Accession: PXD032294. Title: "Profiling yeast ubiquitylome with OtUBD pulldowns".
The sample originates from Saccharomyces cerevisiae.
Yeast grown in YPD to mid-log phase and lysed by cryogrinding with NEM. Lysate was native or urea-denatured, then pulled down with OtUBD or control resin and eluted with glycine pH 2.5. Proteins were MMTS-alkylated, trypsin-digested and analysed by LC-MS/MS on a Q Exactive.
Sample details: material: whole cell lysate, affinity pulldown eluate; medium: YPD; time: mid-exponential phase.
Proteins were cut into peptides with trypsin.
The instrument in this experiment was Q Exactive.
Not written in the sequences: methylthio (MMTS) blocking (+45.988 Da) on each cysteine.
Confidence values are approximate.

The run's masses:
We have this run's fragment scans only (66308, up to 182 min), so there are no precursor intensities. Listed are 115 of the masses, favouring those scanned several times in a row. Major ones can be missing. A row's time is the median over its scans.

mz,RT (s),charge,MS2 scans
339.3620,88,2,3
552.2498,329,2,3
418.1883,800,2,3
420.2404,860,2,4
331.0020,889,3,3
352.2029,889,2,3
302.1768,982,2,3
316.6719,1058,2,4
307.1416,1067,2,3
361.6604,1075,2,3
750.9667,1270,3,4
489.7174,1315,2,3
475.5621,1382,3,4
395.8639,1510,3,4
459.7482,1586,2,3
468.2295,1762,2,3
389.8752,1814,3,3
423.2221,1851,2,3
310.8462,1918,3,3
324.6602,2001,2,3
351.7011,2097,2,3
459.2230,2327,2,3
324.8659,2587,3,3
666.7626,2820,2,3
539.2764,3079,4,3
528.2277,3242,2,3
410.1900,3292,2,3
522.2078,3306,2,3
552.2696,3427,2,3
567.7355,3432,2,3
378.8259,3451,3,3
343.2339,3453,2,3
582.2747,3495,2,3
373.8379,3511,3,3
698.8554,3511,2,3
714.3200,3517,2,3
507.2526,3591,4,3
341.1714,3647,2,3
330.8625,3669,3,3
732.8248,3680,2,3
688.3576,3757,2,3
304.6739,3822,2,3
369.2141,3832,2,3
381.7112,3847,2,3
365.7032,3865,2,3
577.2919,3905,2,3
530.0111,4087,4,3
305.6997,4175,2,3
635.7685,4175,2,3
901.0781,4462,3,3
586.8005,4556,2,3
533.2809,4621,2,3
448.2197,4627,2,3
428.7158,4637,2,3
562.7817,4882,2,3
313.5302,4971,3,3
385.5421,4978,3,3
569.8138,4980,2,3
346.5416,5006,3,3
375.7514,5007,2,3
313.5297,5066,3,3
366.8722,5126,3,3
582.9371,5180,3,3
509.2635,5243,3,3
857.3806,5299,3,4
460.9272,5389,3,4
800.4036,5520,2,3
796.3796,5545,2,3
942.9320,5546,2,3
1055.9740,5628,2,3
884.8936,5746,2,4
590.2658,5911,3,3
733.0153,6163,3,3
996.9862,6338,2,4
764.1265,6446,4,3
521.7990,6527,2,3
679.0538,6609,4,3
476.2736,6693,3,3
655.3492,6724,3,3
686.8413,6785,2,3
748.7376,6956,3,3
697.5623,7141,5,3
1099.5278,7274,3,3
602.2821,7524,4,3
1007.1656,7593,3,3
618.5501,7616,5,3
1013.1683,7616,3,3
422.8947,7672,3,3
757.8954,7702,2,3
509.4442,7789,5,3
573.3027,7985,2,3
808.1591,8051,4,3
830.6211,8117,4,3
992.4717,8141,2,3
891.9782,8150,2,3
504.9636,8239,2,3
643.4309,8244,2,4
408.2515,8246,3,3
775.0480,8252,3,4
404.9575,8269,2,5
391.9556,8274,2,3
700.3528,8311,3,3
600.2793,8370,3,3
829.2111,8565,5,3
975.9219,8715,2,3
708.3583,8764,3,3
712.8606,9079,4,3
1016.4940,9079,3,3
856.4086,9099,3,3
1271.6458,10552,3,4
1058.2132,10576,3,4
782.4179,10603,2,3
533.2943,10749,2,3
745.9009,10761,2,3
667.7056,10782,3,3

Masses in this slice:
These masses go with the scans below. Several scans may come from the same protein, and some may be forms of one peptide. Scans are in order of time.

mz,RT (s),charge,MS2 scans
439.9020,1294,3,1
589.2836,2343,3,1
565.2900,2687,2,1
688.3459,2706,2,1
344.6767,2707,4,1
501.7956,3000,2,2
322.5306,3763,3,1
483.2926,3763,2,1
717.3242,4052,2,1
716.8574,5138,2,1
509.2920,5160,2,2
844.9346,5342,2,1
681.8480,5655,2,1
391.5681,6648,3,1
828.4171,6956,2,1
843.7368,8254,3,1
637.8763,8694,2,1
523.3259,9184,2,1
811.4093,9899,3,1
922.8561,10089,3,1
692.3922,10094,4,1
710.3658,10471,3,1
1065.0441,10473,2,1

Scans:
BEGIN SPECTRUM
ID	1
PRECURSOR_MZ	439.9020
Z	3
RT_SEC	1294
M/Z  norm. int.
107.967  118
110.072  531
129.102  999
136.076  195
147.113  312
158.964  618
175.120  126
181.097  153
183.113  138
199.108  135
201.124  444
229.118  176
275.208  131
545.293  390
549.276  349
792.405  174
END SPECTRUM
What each peak is:
110.072,imm. H
129.102,y1-H2O
147.113,y1
181.097,internal PT-H2O
199.108,internal PT
201.124,a2
229.118,b2
275.208,y2
545.293,y9(2+)
549.276,internal PTVHN
792.405,y6
Top hit: IDPTVHNHEKK
Probability correct: 90%
Source protein: TEL2-interacting protein 1 (TTI1, P36097)

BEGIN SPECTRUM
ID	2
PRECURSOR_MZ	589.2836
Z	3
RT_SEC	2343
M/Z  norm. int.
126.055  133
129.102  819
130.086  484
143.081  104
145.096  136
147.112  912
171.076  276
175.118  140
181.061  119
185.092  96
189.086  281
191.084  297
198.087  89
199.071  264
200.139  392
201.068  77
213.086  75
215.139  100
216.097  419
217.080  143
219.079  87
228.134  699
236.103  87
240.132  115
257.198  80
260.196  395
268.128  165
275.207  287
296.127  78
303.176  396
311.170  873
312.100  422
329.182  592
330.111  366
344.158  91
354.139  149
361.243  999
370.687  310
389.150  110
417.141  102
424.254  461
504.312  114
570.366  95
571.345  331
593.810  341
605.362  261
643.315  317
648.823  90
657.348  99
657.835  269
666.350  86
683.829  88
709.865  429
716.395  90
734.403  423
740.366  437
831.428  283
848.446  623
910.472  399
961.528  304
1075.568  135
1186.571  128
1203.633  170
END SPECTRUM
What each peak is:
129.102,y1-H2O
130.086,y1-NH3
147.112,y1
189.086,a2
199.071,b2-H2O
217.080,b2
257.198,y2-H2O
275.207,y2
330.111,b3-H2O
344.158,internal SQQ
417.141,b4-H2O
504.312,y4
593.810,y10-NH3(2+)
605.362,y5
657.348,y11-H2O(2+)
657.835,y11-NH3(2+)
666.350,y11(2+)
709.865,y12(2+)
716.395,y6-H2O
734.403,y6
831.428,y7-NH3
848.446,y7
961.528,y8
1075.568,y9
1203.633,y10
Top hit: ESMSQQNLNETTQKK
Probability correct: 99%
Source protein: GTP-binding protein YPT1 (YPT1, P01123)

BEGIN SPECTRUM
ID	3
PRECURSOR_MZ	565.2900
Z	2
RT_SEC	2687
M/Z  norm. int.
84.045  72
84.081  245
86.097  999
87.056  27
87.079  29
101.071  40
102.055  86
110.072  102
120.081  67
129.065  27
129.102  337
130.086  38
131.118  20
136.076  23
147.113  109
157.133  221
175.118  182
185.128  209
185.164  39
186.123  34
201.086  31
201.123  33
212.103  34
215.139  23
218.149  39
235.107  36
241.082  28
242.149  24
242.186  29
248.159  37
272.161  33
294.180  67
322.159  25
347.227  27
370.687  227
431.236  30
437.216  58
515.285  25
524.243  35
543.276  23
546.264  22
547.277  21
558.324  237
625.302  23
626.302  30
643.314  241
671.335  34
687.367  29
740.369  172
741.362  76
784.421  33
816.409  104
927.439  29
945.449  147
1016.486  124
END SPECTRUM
What each peak is:
84.045,imm. E-H2O
84.081,imm. K-NH3
86.097,imm. L/I
87.056,imm. N
102.055,imm. E
129.102,y1-H2O
130.086,y1-NH3
147.113,y1
157.133,a2
185.128,b2
201.086,internal AE
201.123,internal VT
212.103,internal PN
248.159,y2
347.227,y3
558.324,y5
687.367,y6
816.409,y7
927.439,y8-H2O
945.449,y8
1016.486,y9
Top hit: IAEEEPNVTK
Probability correct: 99%
Source protein: DNA repair protein RAD4 (RAD4, P14736)

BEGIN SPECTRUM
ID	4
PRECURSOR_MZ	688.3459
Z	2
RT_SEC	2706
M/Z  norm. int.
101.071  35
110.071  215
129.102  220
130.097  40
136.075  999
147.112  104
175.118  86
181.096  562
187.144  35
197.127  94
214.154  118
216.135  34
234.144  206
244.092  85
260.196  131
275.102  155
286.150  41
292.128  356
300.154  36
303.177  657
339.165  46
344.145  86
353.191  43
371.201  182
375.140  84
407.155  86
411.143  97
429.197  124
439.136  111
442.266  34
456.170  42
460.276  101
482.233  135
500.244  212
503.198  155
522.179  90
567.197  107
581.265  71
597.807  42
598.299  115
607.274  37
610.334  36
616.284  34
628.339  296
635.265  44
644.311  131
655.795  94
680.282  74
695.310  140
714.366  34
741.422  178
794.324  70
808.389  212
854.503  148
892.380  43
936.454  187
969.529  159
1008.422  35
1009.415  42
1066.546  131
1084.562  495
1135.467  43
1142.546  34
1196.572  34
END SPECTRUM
What each peak is:
101.071,imm. Q
110.071,imm. H
129.102,y1-H2O
136.075,imm. Y
147.112,y1
216.135,y2-H2O
234.144,y2
244.092,internal QD
275.102,b2-NH3
292.128,b2
344.145,internal DDL
353.191,y3-H2O
371.201,y3
407.155,b3
482.233,y4-H2O
500.244,y4
522.179,b4
597.807,y10-H2O(2+)
598.299,y10-NH3(2+)
607.274,a5
610.334,y5-H2O
628.339,y5
635.265,b5
741.422,y6
854.503,y7
969.529,y8
1066.546,y9-H2O
1084.562,y9
1142.546,b9
Top hit: YQDDLIKEHSK
Probability correct: 99%
Source protein: Hsp90 co-chaperone HCH1 (HCH1, P53834)

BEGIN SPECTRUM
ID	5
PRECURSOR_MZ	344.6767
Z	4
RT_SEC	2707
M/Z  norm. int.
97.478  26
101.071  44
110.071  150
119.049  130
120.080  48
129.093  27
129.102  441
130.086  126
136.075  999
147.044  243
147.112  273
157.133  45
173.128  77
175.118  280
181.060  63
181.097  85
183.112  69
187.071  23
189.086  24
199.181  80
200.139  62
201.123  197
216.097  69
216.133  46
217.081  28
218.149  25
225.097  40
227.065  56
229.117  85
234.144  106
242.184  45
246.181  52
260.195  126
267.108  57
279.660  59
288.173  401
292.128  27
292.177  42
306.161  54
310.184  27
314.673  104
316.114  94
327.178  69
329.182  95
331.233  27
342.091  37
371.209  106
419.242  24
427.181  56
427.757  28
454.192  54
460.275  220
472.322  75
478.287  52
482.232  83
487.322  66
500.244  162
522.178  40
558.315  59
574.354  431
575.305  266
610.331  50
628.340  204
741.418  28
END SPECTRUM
The same neutral mass as scan 4, at another charge and at about the same time. Shared peaks include scan 4's b2, b4, y1, y2, y4, y5 and y6.
What each peak is:
101.071,imm. Q
110.071,imm. H
129.102,y1-H2O
130.086,y1-NH3
136.075,imm. Y
147.112,y1
216.133,y2-H2O
234.144,y2
292.128,b2
306.161,y5-NH3(2+)
314.673,y5(2+)
419.242,y7-NH3(2+)
427.757,y7(2+)
482.232,y4-H2O
500.244,y4
522.178,b4
610.331,y5-H2O
628.340,y5
741.418,y6
Top hit: YQDDLIKEHSK
Probability correct: 99%
Source protein: Hsp90 co-chaperone HCH1 (HCH1, P53834)

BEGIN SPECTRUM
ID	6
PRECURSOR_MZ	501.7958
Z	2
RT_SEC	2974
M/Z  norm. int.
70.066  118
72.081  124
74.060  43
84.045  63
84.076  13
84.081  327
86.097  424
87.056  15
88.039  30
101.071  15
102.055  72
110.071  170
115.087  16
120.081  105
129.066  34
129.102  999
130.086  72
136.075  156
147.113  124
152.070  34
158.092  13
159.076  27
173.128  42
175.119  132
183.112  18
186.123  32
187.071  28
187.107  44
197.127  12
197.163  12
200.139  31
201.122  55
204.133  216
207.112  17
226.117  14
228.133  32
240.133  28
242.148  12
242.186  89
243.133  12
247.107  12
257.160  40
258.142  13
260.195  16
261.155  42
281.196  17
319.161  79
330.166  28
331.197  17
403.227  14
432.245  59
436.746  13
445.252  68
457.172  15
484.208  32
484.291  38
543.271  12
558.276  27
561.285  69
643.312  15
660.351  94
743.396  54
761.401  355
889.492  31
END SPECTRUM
What each peak is:
72.081,imm. V
74.060,imm. T
84.045,imm. E-H2O
84.081,imm. K-NH3
86.097,imm. L/I
88.039,imm. D
102.055,imm. E
129.102,y1-H2O
130.086,y1-NH3
147.113,y1
186.123,y2-H2O
187.107,y2-NH3
204.133,y2
242.186,b2
319.161,y3
330.166,internal TVE
432.245,y4
445.252,y8(2+)
543.271,y5-H2O
561.285,y5
660.351,y6
743.396,y7-H2O
761.401,y7
889.492,y8
Top hit: IKTVELDGK
Probability correct: 99%
Source protein: GTP-binding protein YPT1 (YPT1, P01123)

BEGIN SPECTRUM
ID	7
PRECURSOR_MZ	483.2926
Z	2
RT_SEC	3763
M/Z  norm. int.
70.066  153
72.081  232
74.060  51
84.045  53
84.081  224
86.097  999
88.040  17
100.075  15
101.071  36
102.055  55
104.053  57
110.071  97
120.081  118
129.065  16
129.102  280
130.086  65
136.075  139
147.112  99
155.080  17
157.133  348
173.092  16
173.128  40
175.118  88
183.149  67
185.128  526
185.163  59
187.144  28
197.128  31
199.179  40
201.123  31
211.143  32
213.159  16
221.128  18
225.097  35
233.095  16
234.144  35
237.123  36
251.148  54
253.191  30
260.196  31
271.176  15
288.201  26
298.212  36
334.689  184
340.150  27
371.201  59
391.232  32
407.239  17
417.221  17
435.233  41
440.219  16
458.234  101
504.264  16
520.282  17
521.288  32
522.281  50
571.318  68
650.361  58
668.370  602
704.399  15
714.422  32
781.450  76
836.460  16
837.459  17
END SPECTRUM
What each peak is:
70.066,imm. P
84.081,imm. K-NH3
86.097,imm. L/I
110.071,imm. H
129.102,y1-H2O
130.086,y1-NH3
147.112,y1
157.133,a2
173.128,internal LS-CO
183.149,internal LP-CO
185.128,b2
201.123,internal LS
211.143,internal LP
225.097,internal SH
234.144,y2
298.212,b3
334.689,y6(2+)
371.201,y3
391.232,y7(2+)
435.233,internal PLSH
440.219,y4-H2O
458.234,y4
571.318,y5
650.361,y6-H2O
668.370,y6
714.422,b7-H2O
781.450,y7
Top hit: ALLPLSHSK
Probability correct: 99%
Source protein: Protein DOP1 (DOP1, Q03921)

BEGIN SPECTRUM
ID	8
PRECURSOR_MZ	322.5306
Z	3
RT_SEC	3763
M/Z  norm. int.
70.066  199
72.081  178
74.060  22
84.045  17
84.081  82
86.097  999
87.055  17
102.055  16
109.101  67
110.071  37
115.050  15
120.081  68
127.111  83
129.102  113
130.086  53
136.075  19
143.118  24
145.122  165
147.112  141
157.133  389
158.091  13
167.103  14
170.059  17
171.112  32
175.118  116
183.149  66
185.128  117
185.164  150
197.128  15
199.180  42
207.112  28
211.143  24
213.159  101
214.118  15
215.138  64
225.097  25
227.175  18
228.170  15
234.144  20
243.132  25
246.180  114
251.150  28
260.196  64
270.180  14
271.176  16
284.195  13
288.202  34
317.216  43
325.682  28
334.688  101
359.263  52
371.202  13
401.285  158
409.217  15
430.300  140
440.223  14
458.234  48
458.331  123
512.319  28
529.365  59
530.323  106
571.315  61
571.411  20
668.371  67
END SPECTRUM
Same neutral mass as scan 7, in a different charge state and at about the same time. The peaks in common include that scan's b2, y1, y2, y3, y4, y5, y6 and y6(2+).
What each peak is:
70.066,imm. P
74.060,y1(2+)
84.081,imm. K-NH3
86.097,imm. L/I
110.071,imm. H
129.102,y1-H2O
130.086,y1-NH3
147.112,y1
157.133,a2
183.149,internal LP-CO
185.128,b2
199.180,internal LL-CO
211.143,internal LP
225.097,internal SH
227.175,internal LL
234.144,y2
325.682,y6-H2O(2+)
334.688,y6(2+)
371.202,y3
440.223,y4-H2O
458.234,y4
571.315,y5
668.371,y6
Top hit: ALLPLSHSK
Probability correct: 99%
Source protein: Protein DOP1 (DOP1, Q03921)

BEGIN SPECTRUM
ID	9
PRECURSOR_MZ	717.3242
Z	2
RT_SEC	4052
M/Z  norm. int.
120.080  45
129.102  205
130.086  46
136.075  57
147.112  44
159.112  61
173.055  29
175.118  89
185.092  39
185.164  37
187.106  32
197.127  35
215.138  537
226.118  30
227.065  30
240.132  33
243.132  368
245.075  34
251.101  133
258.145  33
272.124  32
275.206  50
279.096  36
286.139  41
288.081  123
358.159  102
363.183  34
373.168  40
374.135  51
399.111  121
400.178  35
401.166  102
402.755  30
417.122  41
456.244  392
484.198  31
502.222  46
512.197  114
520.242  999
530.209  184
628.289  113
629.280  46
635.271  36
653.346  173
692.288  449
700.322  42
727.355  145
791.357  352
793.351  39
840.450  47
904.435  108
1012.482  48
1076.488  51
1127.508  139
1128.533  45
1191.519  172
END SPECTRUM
What each peak is:
129.102,y1-H2O
130.086,y1-NH3
147.112,y1
173.055,internal DG
215.138,a2
227.065,internal ED-H2O
243.132,b2
245.075,internal ED
258.145,y2-H2O
272.124,internal VGD
286.139,internal GDI
288.081,internal DGD
358.159,b3
374.135,internal PM(ox)E
401.166,internal DGDI
417.122,internal EDGD
456.244,y4-CH4SO
512.197,b5-H2O
520.242,y4
530.209,b5
628.289,y6-CH4SO
635.271,y5
692.288,y6
727.355,y7-CH4SO
791.357,y7
904.435,y8
1076.488,y10
1191.519,y11
Top hit: LEDGDIVGDPM(ox)EK
Probability correct: 99%
Source protein: Endoplasmic reticulum transmembrane helix translocase (SPF1, P39986)

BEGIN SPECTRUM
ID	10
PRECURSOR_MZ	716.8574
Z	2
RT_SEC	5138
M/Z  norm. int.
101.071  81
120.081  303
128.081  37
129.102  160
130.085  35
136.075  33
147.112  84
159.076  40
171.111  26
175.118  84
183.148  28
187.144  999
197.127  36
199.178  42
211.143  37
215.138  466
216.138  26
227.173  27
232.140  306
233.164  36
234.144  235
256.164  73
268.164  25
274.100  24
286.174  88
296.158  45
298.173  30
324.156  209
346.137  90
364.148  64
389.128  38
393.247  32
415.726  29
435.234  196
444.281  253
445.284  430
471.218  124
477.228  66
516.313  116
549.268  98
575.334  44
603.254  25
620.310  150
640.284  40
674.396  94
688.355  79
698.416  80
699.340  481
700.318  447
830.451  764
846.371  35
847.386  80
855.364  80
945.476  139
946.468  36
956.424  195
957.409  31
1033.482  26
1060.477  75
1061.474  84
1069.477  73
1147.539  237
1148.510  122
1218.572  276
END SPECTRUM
What each peak is:
136.075,imm. Y
159.076,internal AS
175.118,y1
183.148,internal PI-CO
187.144,a2
197.127,b2-H2O
211.143,internal PI
215.138,b2
268.164,b3-H2O
274.100,internal ASD
286.174,b3
389.128,internal ASDD
415.726,y7(2+)
435.234,y3
549.268,y4
603.254,b6
620.310,y5
700.318,b7
830.451,y7
945.476,y8
1147.539,y10
1218.572,y11
Top hit: TLASDDPIANPYR
Probability correct: 99%
Source protein: Ubiquitin-conjugating enzyme E2-21 kDa (PEX4, P29340)

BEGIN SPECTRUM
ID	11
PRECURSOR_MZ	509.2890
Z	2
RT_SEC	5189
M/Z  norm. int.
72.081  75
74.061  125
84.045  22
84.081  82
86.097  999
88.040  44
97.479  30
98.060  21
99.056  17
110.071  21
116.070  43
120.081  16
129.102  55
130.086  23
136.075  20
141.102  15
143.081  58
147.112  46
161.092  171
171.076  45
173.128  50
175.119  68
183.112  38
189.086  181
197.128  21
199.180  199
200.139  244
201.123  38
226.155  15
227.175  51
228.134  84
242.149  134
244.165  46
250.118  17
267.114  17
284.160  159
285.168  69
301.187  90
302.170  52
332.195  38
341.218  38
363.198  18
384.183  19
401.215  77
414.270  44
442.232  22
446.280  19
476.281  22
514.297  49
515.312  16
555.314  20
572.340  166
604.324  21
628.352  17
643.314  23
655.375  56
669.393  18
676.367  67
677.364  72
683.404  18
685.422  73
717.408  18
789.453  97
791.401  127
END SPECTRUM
What each peak is:
84.045,imm. E-H2O
86.097,imm. L/I
136.075,imm. Y
175.119,y1
199.180,a2
227.175,b2
341.218,b3
384.183,y3-NH3
401.215,y3
514.297,y4
677.364,y5
791.401,y6
Top hit: LLNYIPER
Probability correct: 99%
Source protein: Protein DOP1 (DOP1, Q03921)

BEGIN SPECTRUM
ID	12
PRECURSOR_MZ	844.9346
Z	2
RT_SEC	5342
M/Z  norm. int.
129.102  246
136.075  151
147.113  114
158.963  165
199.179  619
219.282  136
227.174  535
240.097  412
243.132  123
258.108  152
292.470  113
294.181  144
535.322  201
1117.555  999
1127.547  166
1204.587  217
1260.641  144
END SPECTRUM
What each peak is:
129.102,y1-H2O
147.113,y1
199.179,a2
227.174,b2
240.097,internal EQ-H2O
243.132,internal LE
258.108,internal EQ
294.181,y2
535.322,y4
1117.555,y9
1204.587,y10
Top hit: ILEQSPQNNELQFK picked at isotope +1
Probability correct: 90%
Source protein: TEL2-interacting protein 1 (TTI1, P36097)

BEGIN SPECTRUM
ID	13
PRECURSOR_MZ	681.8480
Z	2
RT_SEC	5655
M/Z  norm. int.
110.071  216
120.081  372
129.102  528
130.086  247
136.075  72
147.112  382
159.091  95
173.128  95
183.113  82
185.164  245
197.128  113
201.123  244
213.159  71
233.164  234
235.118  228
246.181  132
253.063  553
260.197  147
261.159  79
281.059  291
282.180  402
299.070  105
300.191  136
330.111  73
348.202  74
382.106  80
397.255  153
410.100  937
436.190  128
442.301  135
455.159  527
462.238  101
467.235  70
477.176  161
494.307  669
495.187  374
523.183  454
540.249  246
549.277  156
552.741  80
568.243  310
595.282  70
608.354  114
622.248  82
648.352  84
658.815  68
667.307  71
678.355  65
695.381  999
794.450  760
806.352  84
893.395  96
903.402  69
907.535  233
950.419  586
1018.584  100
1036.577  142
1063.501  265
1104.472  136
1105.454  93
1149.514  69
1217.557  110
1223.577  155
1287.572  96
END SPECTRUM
What each peak is:
129.102,y1-H2O
130.086,y1-NH3
147.112,y1
159.091,imm. W
173.128,a2
183.113,b2-H2O
201.123,b2
282.180,b3-H2O
300.191,b3
462.238,y3
893.395,y7
950.419,y8
1063.501,y9
Top hit: LSVIGSDQTWEK
Probability correct: 99%
Source protein: Protein DOP1 (DOP1, Q03921)

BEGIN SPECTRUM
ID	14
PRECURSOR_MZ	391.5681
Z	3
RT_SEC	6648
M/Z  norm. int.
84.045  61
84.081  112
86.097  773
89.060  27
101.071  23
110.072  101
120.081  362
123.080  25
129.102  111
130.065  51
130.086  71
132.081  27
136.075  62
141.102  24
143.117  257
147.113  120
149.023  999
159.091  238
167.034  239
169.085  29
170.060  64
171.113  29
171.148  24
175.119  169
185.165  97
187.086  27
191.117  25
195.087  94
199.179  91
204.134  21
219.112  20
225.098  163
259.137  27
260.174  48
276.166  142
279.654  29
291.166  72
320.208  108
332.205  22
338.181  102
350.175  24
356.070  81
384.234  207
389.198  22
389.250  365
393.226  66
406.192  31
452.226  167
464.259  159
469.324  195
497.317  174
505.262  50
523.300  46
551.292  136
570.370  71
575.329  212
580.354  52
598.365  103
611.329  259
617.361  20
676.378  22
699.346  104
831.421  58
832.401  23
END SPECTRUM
What each peak is:
86.097,imm. L/I
159.091,imm. W
175.119,y1
259.137,y2-NH3
276.166,y2
279.654,y4-NH3(2+)
384.234,b4
389.250,y3
469.324,a5
497.317,b5
570.370,a6
575.329,y4
580.354,b6-H2O
598.365,b6
676.378,y5
Top hit: RLGGLTWLTR
Probability correct: 99%
Source protein: Protein DOP1 (DOP1, Q03921)

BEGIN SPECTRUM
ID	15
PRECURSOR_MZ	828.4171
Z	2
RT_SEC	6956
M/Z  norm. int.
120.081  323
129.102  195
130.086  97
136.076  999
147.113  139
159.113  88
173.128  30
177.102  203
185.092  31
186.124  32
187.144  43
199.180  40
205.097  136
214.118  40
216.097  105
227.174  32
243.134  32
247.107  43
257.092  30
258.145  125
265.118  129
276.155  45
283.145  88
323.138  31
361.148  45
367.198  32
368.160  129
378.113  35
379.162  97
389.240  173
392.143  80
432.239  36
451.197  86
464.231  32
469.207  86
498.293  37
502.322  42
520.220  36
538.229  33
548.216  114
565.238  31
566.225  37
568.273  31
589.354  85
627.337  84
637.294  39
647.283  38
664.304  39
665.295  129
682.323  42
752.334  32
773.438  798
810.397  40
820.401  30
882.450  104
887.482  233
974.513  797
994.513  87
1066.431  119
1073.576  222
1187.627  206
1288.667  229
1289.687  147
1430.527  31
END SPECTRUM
What each peak is:
120.081,imm. F
129.102,y1-H2O
130.086,y1-NH3
136.076,imm. Y
147.113,y1
177.102,a2
185.092,internal PS
186.124,internal NV-CO
199.180,internal IL-CO
205.097,b2
214.118,internal NV
216.097,internal TN
227.174,internal IL
243.134,internal LE
247.107,internal YT-H2O
258.145,y2-H2O
265.118,internal YT
276.155,y2
361.148,internal YTN-H2O
368.160,b3
379.162,internal YTN
389.240,y3
451.197,b4-H2O
469.207,b4
498.293,internal PSSIL
502.322,y4
565.238,b5-H2O
566.225,b5-NH3
589.354,y5
627.337,internal PSSILE
664.304,b6-H2O
665.295,b6-NH3
682.323,b6
773.438,y7
887.482,y8
974.513,y9
1073.576,y10
1187.627,y11
1288.667,y12
Top hit: GFYTNVSNPSSILEK
Probability correct: 99%
Source protein: Protein DOP1 (DOP1, Q03921)

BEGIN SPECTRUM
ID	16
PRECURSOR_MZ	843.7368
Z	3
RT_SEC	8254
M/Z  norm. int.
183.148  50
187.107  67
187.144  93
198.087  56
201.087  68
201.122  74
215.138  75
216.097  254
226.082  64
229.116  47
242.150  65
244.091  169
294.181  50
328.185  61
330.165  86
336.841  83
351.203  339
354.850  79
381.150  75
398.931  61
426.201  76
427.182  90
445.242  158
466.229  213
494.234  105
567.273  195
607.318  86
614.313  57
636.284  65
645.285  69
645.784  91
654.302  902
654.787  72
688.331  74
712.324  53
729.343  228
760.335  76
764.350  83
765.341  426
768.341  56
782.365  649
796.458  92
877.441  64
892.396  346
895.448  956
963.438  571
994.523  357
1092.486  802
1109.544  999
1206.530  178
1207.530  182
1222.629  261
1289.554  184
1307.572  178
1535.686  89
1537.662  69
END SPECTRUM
What each peak is:
187.144,internal TL-CO
198.087,internal NT-H2O
201.087,internal AE
201.122,internal LD-CO
215.138,internal TL
216.097,internal NT
226.082,internal NE-H2O
229.116,internal LD
242.150,internal LQ
244.091,internal NE
294.181,y2
328.185,internal LDV
330.165,internal TLD
351.203,y3
466.229,y4
567.273,y5
614.313,b5
645.285,b11-H2O(2+)
645.784,b11-NH3(2+)
654.302,y6
729.343,b6
764.350,y7-H2O
765.341,y7-NH3
768.341,b13(2+)
782.365,y7
877.441,y8-H2O
892.396,b7
895.448,y8
963.438,b8
994.523,y9
1092.486,b9
1109.544,y10
1206.530,b10
1207.530,b10 M+1
1222.629,y11
1289.554,b11-H2O
1307.572,b11
1535.686,b13
Top hit: KINEEDYAENTLDVLQSTDGFK
Probability correct: 99%
Source protein: Signal recognition particle receptor subunit beta (SRP102, P36057)

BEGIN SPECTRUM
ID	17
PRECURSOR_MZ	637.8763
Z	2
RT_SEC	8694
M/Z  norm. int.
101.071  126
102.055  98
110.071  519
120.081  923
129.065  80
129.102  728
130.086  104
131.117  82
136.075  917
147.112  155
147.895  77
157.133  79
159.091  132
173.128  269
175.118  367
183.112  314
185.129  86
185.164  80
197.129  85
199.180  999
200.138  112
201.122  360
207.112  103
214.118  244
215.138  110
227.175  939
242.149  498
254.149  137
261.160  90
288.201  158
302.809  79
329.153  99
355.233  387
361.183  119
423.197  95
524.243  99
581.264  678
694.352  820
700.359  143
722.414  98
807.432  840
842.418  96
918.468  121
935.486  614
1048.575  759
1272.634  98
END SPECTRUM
What each peak is:
101.071,imm. Q
102.055,imm. E
136.075,imm. Y
175.118,y1
199.180,a2
227.175,b2
242.149,internal LQ
355.233,internal LLQ
361.183,y3
524.243,y4
581.264,y5
694.352,y6
807.432,y7
918.468,y8-NH3
935.486,y8
1048.575,y9
Top hit: ILLQILGYGER
Probability correct: 99%
Source protein: TEL2-interacting protein 1 (TTI1, P36097)

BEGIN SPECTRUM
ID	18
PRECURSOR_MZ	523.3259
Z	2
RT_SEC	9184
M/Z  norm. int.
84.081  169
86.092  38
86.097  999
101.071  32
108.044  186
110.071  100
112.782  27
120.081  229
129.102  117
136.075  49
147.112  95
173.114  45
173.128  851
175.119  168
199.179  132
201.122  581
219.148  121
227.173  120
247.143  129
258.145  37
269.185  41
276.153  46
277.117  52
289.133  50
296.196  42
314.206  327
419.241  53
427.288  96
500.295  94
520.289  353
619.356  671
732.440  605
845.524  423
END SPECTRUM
What each peak is:
86.097,imm. L/I
173.128,a2
175.119,y1
199.179,internal LL-CO
201.122,b2
227.173,internal LL
289.133,y2-NH3
296.196,b3-H2O
314.206,b3
419.241,y3
427.288,b4
520.289,y4
619.356,y5
732.440,y6
845.524,y7
Top hit: SLLLVTLMR
Probability correct: 99%
Source protein: Protein DOP1 (DOP1, Q03921)

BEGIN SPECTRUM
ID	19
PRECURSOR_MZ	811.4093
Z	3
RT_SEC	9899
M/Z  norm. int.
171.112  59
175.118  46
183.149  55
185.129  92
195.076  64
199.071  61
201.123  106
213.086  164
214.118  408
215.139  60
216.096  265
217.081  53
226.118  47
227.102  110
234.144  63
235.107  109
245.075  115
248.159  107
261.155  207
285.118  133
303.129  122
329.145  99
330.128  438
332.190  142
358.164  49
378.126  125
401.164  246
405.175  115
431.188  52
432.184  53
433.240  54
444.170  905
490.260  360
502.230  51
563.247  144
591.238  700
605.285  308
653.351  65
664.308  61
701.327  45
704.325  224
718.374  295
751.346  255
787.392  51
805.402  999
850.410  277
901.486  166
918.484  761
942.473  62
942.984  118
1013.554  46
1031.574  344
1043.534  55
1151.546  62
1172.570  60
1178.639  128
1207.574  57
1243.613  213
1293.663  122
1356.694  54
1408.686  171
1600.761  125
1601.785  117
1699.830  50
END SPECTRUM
What each peak is:
199.071,b2-NH3
216.096,b2
248.159,y2
285.118,b3-H2O
303.129,b3
432.184,b4-H2O
653.351,y5
751.346,y6-NH3
805.402,p-H2O(3+)
850.410,y14(2+)
942.473,y16(2+)
1043.534,y8
1172.570,y9
1243.613,y10
1356.694,y11
1600.761,y13
1699.830,y14
Top hit: TNSFVALVDEIAEFKDYEITK
Probability correct: 99%
Source protein: Protein DOP1 (DOP1, Q03921)

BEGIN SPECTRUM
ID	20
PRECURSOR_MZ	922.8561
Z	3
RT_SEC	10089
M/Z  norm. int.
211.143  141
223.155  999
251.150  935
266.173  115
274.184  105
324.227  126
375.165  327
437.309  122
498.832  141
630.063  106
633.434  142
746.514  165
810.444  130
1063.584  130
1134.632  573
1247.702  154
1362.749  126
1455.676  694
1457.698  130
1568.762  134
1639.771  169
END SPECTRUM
What each peak is:
211.143,internal LP
223.155,a2
251.150,b2
324.227,internal LPL
437.309,internal LPLI
498.832,b9-H2O(2+)
1455.676,y12
1568.762,y13
1639.771,y14
Top hit: HLPLILLTLLALPSNDKDFDNIYK
Probability correct: 60%
Other candidates: another sequence or form 40%
Source protein: Protein DOP1 (DOP1, Q03921), if the peptide is right

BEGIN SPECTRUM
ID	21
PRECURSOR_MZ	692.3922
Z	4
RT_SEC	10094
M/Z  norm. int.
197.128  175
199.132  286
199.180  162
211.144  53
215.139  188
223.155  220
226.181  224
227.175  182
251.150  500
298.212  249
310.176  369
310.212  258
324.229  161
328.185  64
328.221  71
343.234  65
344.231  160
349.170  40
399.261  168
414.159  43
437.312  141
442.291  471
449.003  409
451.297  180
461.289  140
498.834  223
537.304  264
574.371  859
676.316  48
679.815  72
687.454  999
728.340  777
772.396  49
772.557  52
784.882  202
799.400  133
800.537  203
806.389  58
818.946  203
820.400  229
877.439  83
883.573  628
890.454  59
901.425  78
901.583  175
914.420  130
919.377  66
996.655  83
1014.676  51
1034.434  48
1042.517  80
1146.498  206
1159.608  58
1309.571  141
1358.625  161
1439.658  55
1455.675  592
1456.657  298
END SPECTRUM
What each peak is:
197.128,internal LT-H2O
199.180,internal LI-CO
211.144,internal LP
215.139,internal LT
223.155,a2
227.175,internal LI
251.150,b2
298.212,internal LLA
310.176,y2
310.212,internal LLT-H2O
324.229,internal LPL
328.221,internal LLT
344.231,b6(2+)
399.261,internal TLLA
414.159,internal PSND
437.312,internal LPLI
442.291,b8-H2O(2+)
451.297,b8(2+)
461.289,b4
498.834,b9-H2O(2+)
537.304,y4
574.371,b5
679.815,y11(2+)
687.454,b6
728.340,y12(2+)
784.882,y13(2+)
799.400,y6
800.537,b7
820.400,y14(2+)
883.573,b8-H2O
901.583,b8
914.420,y7
996.655,b9-H2O
1014.676,b9
1042.517,y8
1358.625,y11
1455.675,y12
Top hit: HLPLILLTLLALPSNDKDFDNIYK
Probability correct: 99%
Source protein: Protein DOP1 (DOP1, Q03921)

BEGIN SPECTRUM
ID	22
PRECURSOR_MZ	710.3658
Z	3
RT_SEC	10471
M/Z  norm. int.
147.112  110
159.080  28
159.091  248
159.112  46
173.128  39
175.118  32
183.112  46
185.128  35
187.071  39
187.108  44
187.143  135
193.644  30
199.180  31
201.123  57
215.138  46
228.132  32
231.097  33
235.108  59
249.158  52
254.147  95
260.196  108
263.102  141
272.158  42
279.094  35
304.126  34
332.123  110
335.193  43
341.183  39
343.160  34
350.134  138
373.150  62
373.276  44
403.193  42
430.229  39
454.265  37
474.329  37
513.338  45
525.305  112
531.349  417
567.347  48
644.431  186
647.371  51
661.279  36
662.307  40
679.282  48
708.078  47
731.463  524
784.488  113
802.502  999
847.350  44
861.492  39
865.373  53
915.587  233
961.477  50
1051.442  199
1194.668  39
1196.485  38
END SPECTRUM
What each peak is:
147.112,y1
159.091,imm. W
159.112,internal SV-CO
173.128,internal VT-CO
183.112,internal VT-H2O
185.128,internal IA
187.071,internal AD
187.108,internal SV
187.143,y3(2+)
201.123,internal VT
215.138,internal TL
231.097,internal TE
235.108,a2
254.147,internal IAS-H2O
260.196,y2
263.102,b2
272.158,internal IAS
332.123,b3-H2O
350.134,b3
373.150,internal WAD
373.276,y3
474.329,y4
513.338,y5-H2O
531.349,y5
644.431,y6
661.279,b6-H2O
731.463,y7
784.488,y8-H2O
802.502,y8
865.373,b7
915.587,y9
1051.442,b9
1196.485,b10-H2O
Top hit: FDSVTEWADYIASLGTLLK
Probability correct: 99%
Source protein: Protein DOP1 (DOP1, Q03921)

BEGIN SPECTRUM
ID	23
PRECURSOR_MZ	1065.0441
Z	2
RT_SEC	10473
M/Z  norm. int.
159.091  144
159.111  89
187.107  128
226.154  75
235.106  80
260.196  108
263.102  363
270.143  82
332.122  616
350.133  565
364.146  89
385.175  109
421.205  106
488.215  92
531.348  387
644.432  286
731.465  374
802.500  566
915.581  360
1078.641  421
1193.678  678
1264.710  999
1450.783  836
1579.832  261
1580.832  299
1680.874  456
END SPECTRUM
Same neutral mass as scan 22, in a different charge state and at about the same time. The peaks in common include that scan's b2, b3, y2, y5, y6, y7, y8 and y9.
What each peak is:
159.091,imm. W
159.111,internal SV-CO
187.107,internal SV
235.106,a2
260.196,y2
263.102,b2
332.122,b3-H2O
350.133,b3
488.215,internal TEWA
531.348,y5
644.432,y6
731.465,y7
802.500,y8
915.581,y9
1078.641,y10
1193.678,y11
1264.710,y12
1450.783,y13
1579.832,y14
1580.832,y14 M+1
1680.874,y15
Top hit: FDSVTEWADYIASLGTLLK
Probability correct: 99%
Source protein: Protein DOP1 (DOP1, Q03921)

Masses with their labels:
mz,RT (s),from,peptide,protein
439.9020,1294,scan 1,IDPTVHNHEKK,TTI1
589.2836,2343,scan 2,ESMSQQNLNETTQKK,YPT1
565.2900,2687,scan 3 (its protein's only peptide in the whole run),IAEEEPNVTK,RAD4 (rests on one peptide)
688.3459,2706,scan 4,YQDDLIKEHSK,HCH1
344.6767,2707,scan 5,YQDDLIKEHSK,HCH1
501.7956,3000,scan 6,IKTVELDGK,YPT1
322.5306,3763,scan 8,ALLPLSHSK,DOP1
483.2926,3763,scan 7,ALLPLSHSK,DOP1
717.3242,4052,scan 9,LEDGDIVGDPM(ox)EK,SPF1
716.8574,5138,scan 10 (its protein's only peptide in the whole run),TLASDDPIANPYR,PEX4 (rests on one peptide)
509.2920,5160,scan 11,LLNYIPER,DOP1
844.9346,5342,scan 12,ILEQSPQNNELQFK picked at isotope +1,TTI1
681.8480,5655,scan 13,LSVIGSDQTWEK,DOP1
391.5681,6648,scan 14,RLGGLTWLTR,DOP1
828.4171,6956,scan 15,GFYTNVSNPSSILEK,DOP1
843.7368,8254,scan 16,KINEEDYAENTLDVLQSTDGFK,SRP102
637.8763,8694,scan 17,ILLQILGYGER,TTI1
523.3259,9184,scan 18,SLLLVTLMR,DOP1
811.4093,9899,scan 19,TNSFVALVDEIAEFKDYEITK,DOP1
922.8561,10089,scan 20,HLPLILLTLLALPSNDKDFDNIYK (uncertain),"DOP1, if the peptide is right"
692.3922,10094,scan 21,HLPLILLTLLALPSNDKDFDNIYK,DOP1
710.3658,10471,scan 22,FDSVTEWADYIASLGTLLK,DOP1
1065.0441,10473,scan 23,FDSVTEWADYIASLGTLLK,DOP1

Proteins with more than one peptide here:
- Scans 1, 12 and 17: 3 peptides of TEL2-interacting protein 1 (TTI1, P36097). These scans cover residues 180-193, 850-860 and 955-965 of its 1038 residues.
- Scans 2 and 6: 2 peptides of GTP-binding protein YPT1 (YPT1, P01123). These scans cover residues 47-55 and 171-185 of its 206 residues.
- Scans 7, 8, 11, 13, 14, 15, 18, 19, 21, 22 and 23: 9 peptides of Protein DOP1 (DOP1, Q03921). These scans cover residues 35-53, 211-220, 500-523, 533-549, 567-581, 880-888, 1423-1434 and 1613-1633 of its 1698 residues. Scan 20 may belong here too.